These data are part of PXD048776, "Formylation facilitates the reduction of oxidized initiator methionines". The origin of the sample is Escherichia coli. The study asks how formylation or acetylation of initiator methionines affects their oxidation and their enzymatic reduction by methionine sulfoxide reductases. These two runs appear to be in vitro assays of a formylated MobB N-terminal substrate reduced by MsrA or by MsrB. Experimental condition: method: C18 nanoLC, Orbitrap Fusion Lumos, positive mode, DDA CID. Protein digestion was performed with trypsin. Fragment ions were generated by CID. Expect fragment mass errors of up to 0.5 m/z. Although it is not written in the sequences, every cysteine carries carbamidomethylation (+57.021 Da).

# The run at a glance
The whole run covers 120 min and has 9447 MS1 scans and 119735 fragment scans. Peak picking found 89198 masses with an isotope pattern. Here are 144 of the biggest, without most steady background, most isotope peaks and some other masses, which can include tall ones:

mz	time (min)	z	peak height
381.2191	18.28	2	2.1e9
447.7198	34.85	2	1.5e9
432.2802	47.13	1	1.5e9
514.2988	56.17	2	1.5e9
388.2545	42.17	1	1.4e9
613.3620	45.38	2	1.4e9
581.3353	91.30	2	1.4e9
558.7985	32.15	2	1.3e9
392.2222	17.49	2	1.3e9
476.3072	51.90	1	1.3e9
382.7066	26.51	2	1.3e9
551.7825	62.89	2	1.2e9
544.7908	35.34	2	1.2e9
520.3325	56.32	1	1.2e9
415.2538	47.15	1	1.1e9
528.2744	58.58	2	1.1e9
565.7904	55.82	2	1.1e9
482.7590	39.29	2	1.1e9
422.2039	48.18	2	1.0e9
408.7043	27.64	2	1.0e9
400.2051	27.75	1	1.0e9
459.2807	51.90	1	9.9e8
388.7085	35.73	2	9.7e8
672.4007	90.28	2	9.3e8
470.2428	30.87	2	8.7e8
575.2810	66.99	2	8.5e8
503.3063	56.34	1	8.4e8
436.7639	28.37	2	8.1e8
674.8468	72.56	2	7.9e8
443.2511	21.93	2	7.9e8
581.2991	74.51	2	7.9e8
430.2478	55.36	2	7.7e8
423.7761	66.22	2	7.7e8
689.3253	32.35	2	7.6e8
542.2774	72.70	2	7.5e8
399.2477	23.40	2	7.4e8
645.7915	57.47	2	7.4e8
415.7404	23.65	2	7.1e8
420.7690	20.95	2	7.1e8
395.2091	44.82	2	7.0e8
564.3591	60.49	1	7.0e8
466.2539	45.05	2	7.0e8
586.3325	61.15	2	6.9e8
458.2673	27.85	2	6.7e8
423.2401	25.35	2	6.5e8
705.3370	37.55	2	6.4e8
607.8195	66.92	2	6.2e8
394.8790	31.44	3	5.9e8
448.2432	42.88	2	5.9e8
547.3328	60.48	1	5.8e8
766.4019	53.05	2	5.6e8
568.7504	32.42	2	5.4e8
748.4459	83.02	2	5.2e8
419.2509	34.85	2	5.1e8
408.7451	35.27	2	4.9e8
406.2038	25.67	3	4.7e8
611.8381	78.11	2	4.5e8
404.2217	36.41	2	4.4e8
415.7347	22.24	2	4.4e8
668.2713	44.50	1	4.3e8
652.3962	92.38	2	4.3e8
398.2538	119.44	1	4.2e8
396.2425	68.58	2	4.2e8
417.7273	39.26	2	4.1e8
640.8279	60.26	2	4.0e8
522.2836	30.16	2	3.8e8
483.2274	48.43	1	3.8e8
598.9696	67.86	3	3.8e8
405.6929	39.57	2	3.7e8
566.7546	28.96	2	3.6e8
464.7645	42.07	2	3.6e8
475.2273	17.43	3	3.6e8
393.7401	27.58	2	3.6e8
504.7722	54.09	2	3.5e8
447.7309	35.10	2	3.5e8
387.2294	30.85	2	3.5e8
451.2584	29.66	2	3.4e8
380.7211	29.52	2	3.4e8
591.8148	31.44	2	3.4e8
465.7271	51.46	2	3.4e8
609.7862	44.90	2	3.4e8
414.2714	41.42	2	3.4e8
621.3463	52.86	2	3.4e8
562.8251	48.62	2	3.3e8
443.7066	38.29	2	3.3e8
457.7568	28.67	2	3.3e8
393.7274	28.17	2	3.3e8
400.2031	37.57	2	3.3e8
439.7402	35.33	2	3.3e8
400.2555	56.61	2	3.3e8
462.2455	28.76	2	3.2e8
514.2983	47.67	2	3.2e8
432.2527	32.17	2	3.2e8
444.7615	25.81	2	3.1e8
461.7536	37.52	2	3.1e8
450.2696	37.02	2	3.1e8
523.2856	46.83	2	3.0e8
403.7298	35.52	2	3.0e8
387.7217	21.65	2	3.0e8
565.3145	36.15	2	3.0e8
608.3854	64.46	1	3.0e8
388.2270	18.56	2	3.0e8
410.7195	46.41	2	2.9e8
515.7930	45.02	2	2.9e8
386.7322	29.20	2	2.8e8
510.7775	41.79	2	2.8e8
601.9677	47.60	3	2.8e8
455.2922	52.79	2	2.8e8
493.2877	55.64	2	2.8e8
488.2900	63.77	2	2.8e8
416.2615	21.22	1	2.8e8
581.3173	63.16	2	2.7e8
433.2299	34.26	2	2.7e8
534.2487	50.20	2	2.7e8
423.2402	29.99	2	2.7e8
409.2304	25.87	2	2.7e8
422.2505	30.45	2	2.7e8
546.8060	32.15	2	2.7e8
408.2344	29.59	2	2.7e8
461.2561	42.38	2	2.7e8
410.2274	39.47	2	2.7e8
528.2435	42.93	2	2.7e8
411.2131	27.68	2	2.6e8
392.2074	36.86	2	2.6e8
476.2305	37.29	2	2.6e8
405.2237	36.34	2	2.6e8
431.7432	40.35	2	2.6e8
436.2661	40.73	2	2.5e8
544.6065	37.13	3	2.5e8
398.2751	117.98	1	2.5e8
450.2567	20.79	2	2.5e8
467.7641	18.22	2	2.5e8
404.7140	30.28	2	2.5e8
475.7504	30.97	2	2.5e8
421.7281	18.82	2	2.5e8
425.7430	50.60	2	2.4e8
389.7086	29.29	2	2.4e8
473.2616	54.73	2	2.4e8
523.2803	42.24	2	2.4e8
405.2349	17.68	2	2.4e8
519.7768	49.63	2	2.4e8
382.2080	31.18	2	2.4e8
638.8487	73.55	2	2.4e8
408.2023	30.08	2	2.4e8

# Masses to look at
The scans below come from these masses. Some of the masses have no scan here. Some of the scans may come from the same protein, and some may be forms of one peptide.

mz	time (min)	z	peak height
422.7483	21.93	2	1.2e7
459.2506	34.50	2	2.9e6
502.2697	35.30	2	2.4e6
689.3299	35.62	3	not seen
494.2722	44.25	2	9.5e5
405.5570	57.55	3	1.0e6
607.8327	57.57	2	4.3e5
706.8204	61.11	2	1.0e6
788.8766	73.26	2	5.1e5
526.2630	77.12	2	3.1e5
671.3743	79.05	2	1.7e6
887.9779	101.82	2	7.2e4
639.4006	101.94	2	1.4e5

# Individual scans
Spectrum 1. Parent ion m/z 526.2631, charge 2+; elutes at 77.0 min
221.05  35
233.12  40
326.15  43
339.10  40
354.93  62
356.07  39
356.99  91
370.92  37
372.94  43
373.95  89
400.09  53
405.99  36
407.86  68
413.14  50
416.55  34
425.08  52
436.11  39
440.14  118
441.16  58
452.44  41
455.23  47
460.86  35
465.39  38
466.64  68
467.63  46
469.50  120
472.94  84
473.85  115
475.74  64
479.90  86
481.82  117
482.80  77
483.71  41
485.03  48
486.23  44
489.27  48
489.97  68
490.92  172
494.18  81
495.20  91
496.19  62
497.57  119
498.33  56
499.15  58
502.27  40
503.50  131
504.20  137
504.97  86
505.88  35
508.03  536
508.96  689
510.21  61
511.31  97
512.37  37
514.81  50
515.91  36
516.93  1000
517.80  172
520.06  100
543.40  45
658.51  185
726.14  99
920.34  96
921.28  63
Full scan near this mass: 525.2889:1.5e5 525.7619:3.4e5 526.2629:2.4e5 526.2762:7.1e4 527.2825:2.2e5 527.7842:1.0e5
Fragment annotation: no ion series assigned
Proposed peptide: none found

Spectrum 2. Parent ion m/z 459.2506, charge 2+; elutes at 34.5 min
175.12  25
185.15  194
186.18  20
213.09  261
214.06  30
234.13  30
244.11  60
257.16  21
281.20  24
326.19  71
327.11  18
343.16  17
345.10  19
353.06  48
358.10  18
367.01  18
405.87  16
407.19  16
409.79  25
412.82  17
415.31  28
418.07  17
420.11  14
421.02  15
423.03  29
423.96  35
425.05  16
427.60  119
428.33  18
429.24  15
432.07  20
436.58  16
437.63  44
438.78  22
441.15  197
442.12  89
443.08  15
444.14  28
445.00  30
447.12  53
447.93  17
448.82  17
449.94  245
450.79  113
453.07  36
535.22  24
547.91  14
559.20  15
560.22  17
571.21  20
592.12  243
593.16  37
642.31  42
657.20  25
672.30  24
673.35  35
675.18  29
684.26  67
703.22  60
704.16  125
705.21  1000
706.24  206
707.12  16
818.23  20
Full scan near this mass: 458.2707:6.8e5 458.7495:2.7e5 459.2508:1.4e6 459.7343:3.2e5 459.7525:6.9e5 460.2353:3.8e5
Fragment annotation: 234.13 -> y2 +SK | 535.22 -> y5 +DAD | 592.12 -> y6 +G | 705.21 -> y7 +L | 353.06 -> y7(2+) | 409.79 -> y8(2+) +L | 213.09 -> b2 +VL | 326.19 -> b3 +L | 684.26 -> b7 | 185.15 -> a2 | 449.94 -> p-H2O(2+) | 593.16 -> y6 iso1 | 706.24 -> y7 iso1
Proposed peptide: VLLGDADSK 0.99
Protein: Inner membrane transporter YcaM (ycaM, P75835)

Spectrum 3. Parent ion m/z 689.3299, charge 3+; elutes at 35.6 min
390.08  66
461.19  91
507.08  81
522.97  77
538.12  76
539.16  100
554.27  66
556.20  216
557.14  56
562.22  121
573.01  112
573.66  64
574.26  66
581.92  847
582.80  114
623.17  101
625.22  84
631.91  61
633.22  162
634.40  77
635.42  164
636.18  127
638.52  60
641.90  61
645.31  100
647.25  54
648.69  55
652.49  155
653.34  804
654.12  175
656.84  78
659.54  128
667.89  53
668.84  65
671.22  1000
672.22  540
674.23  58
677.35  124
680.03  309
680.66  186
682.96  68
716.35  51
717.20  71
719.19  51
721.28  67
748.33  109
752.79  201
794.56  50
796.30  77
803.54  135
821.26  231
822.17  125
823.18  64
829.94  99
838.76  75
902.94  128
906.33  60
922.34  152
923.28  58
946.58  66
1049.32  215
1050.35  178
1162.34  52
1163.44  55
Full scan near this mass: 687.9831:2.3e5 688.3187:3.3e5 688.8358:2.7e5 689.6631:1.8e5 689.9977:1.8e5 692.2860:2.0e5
Fragment annotation: 390.08 -> y3 +QSR | 461.19 -> y4 +A | 562.22 -> y5 +T | 633.22 -> y6 +A | 796.30 -> y7 +Y | 716.35 -> y13(2+) | 748.33 -> b7 | 554.27 -> b11(2+) | 717.20 -> b13(2+) +M[+31.9898]Y | 752.79 -> b14(2+) +A | 803.54 -> b15(2+) +T | 838.76 -> b16(2+) +A | 902.94 -> b17(2+) +Q | 946.58 -> b18(2+) +S | 829.94 -> b16-H2O(2+) | 634.40 -> y6 iso1
Proposed peptide: AANHQIIGSSQM[+31.9898]YATAQSR 0.90
Protein: UPF0339 protein YegP (yegP, Q8X7I0)

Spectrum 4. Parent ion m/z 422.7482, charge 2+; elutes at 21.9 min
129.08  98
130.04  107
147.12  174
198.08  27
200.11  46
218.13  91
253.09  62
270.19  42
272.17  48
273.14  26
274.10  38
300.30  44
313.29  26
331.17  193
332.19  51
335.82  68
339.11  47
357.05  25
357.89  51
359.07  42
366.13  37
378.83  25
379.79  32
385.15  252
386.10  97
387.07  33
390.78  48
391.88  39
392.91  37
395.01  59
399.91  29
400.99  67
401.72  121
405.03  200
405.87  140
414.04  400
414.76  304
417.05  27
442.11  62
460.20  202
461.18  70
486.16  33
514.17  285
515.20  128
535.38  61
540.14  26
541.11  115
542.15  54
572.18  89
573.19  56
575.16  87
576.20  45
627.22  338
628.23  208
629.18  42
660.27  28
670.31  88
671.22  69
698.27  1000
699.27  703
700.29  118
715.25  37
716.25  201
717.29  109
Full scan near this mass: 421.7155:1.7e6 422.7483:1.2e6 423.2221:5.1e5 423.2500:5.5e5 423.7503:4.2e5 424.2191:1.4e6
Fragment annotation: 147.12 -> y1 +K | 218.13 -> y2 +A | 331.17 -> y3 +L | 460.20 -> y4 +E | 575.16 -> y5 +D | 270.19 -> b2 +LR | 385.15 -> b3 +D | 514.17 -> b4 +E | 627.22 -> b5 +L | 698.27 -> b6 +A | 129.08 -> y1-H2O | 130.04 -> y1-NH3 | 200.11 -> y2-H2O | 442.11 -> y4-H2O | 253.09 -> b2-NH3 | 486.16 -> a4 | 670.31 -> a6 | 414.04 -> p-H2O(2+) | 461.18 -> y4 iso1 | 515.20 -> b4 iso1
Proposed peptide: LRDELAK 0.99
Protein: Nucleoid-associated protein YejK (yejK, Q8XE68)

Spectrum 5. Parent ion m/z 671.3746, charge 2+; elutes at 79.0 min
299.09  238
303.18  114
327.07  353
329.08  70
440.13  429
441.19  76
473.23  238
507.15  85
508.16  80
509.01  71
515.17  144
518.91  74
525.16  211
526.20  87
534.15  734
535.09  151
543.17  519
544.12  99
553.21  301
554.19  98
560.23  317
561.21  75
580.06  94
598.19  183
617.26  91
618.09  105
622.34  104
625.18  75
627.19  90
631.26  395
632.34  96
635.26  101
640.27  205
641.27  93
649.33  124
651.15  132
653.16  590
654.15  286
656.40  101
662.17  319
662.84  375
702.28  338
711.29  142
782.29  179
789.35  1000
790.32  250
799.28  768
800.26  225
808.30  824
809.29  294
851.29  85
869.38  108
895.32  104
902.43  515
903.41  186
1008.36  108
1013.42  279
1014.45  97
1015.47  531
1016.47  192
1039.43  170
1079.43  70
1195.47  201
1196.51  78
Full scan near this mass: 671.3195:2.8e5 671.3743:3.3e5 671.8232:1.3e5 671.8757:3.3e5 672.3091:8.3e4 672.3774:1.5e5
Fragment annotation: 303.18 -> y3 +GVK | 473.23 -> y5 +GL | 560.23 -> y6 +S | 631.26 -> y7 +A | 702.28 -> y8 +A | 789.35 -> y9 +S | 902.43 -> y10 +I | 1015.47 -> y11 +L | 327.07 -> b2 +YY | 440.13 -> b3 +L | 553.21 -> b4 +I | 640.27 -> b5 +S | 711.29 -> b6 +A | 782.29 -> b7 +A | 869.38 -> b8 +S | 1039.43 -> b10 +GL | 1195.47 -> b12 +GV | 851.29 -> b8-H2O | 1079.43 -> b11-NH3 | 299.09 -> a2 | 525.16 -> a4 | 662.17 -> p-H2O(2+) | 441.19 -> b3 iso1 | 554.19 -> b4 iso1 | 561.21 -> y6 iso1 | 632.34 -> y7 iso1 | 641.27 -> b5 iso1 | 790.32 -> y9 iso1 | 903.41 -> y10 iso1 | 1016.47 -> y11 iso1 | 1196.51 -> b12 iso1
Proposed peptide: YYLISAASGLGVK 0.99
Protein: GTPase ObgE/CgtA (obgE, P42641) (or a close relative)

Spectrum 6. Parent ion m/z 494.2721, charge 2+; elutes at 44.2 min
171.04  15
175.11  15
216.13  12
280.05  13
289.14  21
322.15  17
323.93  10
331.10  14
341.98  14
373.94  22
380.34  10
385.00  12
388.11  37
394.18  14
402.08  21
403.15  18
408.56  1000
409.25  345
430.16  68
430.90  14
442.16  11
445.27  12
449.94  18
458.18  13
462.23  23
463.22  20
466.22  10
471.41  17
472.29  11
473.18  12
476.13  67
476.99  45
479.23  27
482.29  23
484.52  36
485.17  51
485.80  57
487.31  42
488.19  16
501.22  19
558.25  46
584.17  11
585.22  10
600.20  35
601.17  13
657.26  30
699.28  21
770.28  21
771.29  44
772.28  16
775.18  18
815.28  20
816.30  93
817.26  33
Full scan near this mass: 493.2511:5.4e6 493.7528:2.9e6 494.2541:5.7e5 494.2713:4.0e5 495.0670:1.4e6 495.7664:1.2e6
Fragment annotation: 289.14 -> y2 +NR | 388.11 -> y3 +V | 487.31 -> y4 +V | 558.25 -> y5 +A | 657.26 -> y6 +V | 430.16 -> b4 | 600.20 -> b6 +AV | 699.28 -> b7 +V | 402.08 -> a4 | 485.17 -> p-H2O(2+) | 488.19 -> y4 iso1 | 601.17 -> b6 iso1
Proposed peptide: GAW[+15.9949]VAVVNR 0.40
Protein: Outer membrane protein assembly factor BamD (bamD, P0AC04), if the peptide is right

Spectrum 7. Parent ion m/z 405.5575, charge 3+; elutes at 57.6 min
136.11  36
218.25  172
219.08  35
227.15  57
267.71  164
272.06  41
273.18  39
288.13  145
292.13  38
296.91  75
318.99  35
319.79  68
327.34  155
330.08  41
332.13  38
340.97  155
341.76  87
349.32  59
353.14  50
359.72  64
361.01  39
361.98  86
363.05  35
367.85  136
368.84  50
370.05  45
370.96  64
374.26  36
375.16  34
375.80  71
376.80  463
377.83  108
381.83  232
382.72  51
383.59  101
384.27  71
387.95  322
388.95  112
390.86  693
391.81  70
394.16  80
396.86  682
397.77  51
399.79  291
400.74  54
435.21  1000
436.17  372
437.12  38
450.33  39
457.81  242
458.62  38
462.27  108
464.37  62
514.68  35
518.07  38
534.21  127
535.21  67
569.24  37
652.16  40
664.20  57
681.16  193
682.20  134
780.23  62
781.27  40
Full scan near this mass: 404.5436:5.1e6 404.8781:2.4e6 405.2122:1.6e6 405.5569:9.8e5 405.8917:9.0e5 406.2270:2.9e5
Fragment annotation: 288.13 -> y2 +IR | 435.21 -> y3 +F | 218.25 -> y3(2+) | 534.21 -> y4 +V | 267.71 -> y4(2+) | 462.27 -> y7(2+) +PEY | 292.13 -> b2 +YK | 518.07 -> b4 +PE | 681.16 -> b5 +Y | 340.97 -> b5(2+) | 780.23 -> b6 +V | 390.86 -> b6(2+) | 381.83 -> b6-H2O(2+) | 399.79 -> p-H2O(3+) | 436.17 -> y3 iso1 | 781.27 -> b6 iso1
Proposed peptide: YKPEYVFIR 0.99
Protein: Inner membrane transporter YcaM (ycaM, P75835)

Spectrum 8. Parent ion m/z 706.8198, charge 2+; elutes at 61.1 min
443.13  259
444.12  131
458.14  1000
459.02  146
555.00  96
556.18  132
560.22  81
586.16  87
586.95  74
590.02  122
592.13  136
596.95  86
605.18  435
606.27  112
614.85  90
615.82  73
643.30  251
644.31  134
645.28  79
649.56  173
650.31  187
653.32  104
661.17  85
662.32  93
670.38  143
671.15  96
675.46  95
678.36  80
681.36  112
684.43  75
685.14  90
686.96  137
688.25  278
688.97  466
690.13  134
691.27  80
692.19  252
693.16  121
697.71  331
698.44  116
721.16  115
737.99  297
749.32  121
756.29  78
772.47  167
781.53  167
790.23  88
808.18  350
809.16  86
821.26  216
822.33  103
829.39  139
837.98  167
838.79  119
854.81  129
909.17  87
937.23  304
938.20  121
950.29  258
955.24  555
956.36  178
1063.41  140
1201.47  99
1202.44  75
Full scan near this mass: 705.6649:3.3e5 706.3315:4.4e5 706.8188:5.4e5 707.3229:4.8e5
Fragment annotation: 458.14 -> y4 | 605.18 -> y5 +F | 692.19 -> y6 +S | 821.26 -> y7 +E | 950.29 -> y8 +E | 1063.41 -> y9 +L | 678.36 -> y11(2+) +YE | 592.13 -> b5 | 721.16 -> b6 +E | 808.18 -> b7 +S | 955.24 -> b8 +F | 790.23 -> b7-H2O | 937.23 -> b8-H2O | 697.71 -> p-H2O(2+) | 459.02 -> y4 iso1 | 606.27 -> y5 iso1 | 693.16 -> y6 iso1 | 809.16 -> b7 iso1 | 822.33 -> y7 iso1 | 938.20 -> b8-H2O iso1 | 956.36 -> b8 iso1
Proposed peptide: GYELEESFPADR 0.99
Protein: Nucleoid-associated protein YejK (yejK, Q8XE68)

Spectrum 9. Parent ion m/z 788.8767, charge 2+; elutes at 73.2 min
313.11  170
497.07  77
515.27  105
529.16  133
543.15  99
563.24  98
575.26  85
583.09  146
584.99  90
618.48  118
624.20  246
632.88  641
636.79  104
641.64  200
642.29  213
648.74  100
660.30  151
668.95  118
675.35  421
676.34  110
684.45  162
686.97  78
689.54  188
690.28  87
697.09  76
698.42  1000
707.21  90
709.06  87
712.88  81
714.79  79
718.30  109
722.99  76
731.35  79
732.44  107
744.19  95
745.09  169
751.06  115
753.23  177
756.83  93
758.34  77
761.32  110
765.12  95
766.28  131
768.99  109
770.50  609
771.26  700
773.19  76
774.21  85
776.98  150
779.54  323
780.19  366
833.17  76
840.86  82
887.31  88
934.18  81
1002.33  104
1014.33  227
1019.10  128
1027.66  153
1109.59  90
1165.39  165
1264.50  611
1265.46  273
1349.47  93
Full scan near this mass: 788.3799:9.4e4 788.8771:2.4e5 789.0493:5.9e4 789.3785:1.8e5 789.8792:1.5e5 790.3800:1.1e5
Fragment annotation: 313.11 -> y2 +MY | 575.26 -> y4 +YV | 690.28 -> y5 +D | 1014.33 -> y8 +PNI | 1349.47 -> y11 +PTH | 675.35 -> y11(2+) | 732.44 -> y12(2+) +N | 563.24 -> b5 | 660.30 -> b6 +P | 774.21 -> b7 +N | 887.31 -> b8 +I | 1002.33 -> b9 +D | 1165.39 -> b10 +Y | 1264.50 -> b11 +V | 632.88 -> b11(2+) | 698.42 -> b12(2+) +M | 642.29 -> b6-H2O | 780.19 -> p-H2O(2+) | 1265.46 -> b11 iso1
Proposed peptide: LNPTHPNIDYVMY 0.99
Protein: Outer membrane protein assembly factor BamD (bamD, P0AC04)

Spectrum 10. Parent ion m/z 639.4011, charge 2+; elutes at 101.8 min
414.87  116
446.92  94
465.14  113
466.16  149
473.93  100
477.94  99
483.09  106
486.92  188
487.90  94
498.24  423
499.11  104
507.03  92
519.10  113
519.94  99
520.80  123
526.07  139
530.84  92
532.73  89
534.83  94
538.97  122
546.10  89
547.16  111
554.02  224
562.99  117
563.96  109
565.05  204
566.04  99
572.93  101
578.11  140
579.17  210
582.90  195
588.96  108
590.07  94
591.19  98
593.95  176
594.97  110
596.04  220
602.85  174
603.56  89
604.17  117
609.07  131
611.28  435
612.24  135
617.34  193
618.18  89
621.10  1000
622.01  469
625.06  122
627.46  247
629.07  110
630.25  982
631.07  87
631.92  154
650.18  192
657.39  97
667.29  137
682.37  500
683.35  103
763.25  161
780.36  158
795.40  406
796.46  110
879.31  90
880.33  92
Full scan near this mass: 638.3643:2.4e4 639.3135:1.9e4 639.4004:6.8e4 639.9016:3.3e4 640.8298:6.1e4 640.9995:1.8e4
Fragment annotation: 498.24 -> y4 | 611.28 -> y5 +I | 682.37 -> y6 +A | 795.40 -> y7 +L | 483.09 -> b5 | 667.29 -> b7 +LA | 780.36 -> b8 +I | 465.14 -> b5-H2O | 466.16 -> b5-NH3 | 630.25 -> p-H2O(2+) | 499.11 -> y4 iso1 | 612.24 -> y5 iso1 | 683.35 -> y6 iso1 | 796.46 -> y7 iso1
Proposed peptide: NGPTLLAIPLLR 0.90
Protein: UPF0266 membrane protein YobD (yobD, Q8XCP5)

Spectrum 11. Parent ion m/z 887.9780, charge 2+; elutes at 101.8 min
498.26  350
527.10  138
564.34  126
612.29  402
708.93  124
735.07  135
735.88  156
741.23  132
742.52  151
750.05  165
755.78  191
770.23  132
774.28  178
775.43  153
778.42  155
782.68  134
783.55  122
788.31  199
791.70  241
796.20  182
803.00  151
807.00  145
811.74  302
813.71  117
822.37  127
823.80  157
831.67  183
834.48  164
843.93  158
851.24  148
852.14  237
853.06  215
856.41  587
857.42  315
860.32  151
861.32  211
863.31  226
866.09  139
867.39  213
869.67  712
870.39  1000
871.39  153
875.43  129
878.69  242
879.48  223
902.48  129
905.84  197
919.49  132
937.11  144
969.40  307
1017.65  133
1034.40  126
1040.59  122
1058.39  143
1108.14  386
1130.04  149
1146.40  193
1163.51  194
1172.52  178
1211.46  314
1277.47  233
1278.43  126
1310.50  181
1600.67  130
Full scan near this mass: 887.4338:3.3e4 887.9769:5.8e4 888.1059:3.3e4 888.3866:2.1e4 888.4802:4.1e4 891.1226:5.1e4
Fragment annotation: 498.26 -> y4 | 612.29 -> y5 +N | 741.23 -> y6 +E | 856.41 -> y7 +D | 969.40 -> y8 +L | 1040.59 -> y9 +A | 1211.46 -> y11 +GN | 1310.50 -> y12 +V | 564.34 -> b5 | 919.49 -> b9 | 1034.40 -> b10 +D | 1163.51 -> b11 +E | 1277.47 -> b12 +N | 1600.67 -> b15 +PLI | 788.31 -> b8-H2O | 902.48 -> b9-NH3 | 1146.40 -> b11-NH3 | 857.42 -> y7 iso1 | 1278.43 -> b12 iso1
Proposed peptide: AFFVVGNALDENPLIR 0.99
Protein: Uncharacterized transcriptional regulator YjhU (yjhU, P39356)

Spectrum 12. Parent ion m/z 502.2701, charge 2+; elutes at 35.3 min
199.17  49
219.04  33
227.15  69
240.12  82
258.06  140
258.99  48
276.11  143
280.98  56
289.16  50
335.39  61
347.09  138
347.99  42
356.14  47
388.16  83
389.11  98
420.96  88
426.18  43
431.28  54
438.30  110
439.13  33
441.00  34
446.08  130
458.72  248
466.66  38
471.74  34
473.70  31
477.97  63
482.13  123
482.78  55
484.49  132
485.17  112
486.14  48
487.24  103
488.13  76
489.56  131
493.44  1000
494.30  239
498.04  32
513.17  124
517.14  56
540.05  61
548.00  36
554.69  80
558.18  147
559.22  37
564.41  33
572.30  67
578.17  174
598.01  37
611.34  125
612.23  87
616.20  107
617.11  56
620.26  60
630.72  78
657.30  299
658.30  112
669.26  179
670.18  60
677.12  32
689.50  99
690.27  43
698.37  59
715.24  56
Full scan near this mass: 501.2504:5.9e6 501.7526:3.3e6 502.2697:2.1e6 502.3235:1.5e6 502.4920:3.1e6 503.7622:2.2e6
Fragment annotation: 289.16 -> y2 +NR | 388.16 -> y3 +V | 487.24 -> y4 +V | 558.18 -> y5 +A | 657.30 -> y6 +V | 438.30 -> y7(2+) +W[+31.9898] | 347.09 -> b3 +GAW[+31.9898] | 446.08 -> b4 +V | 517.14 -> b5 +A | 616.20 -> b6 +V | 715.24 -> b7 +V | 493.44 -> p-H2O(2+) | 559.22 -> y5 iso1 | 617.11 -> b6 iso1 | 658.30 -> y6 iso1
Proposed peptide: GAW[+31.9898]VAVVNR 0.90
Protein: Outer membrane protein assembly factor BamD (bamD, P0AC04)

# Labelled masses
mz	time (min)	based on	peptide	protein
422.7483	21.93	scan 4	LRDELAK	yejK
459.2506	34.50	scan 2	VLLGDADSK	ycaM
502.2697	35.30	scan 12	GAW[+31.9898]VAVVNR	bamD
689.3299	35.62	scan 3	AANHQIIGSSQM[+31.9898]YATAQSR	yegP
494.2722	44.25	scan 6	GAW[+15.9949]VAVVNR (only a guess)	bamD, if the peptide is right
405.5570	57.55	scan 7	YKPEYVFIR	ycaM
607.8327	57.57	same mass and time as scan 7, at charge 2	YKPEYVFIR	ycaM
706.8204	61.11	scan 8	GYELEESFPADR	yejK
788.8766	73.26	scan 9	LNPTHPNIDYVMY	bamD
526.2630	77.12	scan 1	unassigned	-
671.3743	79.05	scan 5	YYLISAASGLGVK	obgE (or a close relative)
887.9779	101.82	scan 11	AFFVVGNALDENPLIR	yjhU
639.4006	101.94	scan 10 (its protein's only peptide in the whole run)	NGPTLLAIPLLR	yobD (rests on one peptide)

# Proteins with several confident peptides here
- Scans 2 and 7: 2 peptides of Inner membrane transporter YcaM (ycaM, P75835). These scans cover residues 318-326 and 402-410 of its 476 residues.
- Scans 4 and 8: 2 peptides of Nucleoid-associated protein YejK (yejK, Q8XE68). These scans cover residues 88-94 and 265-276 of its 335 residues.
- Scans 9 and 12: 2 peptides of Outer membrane protein assembly factor BamD (bamD, P0AC04). These scans cover residues 98-110 and 189-197 of its 245 residues. Scan 6 may belong here too.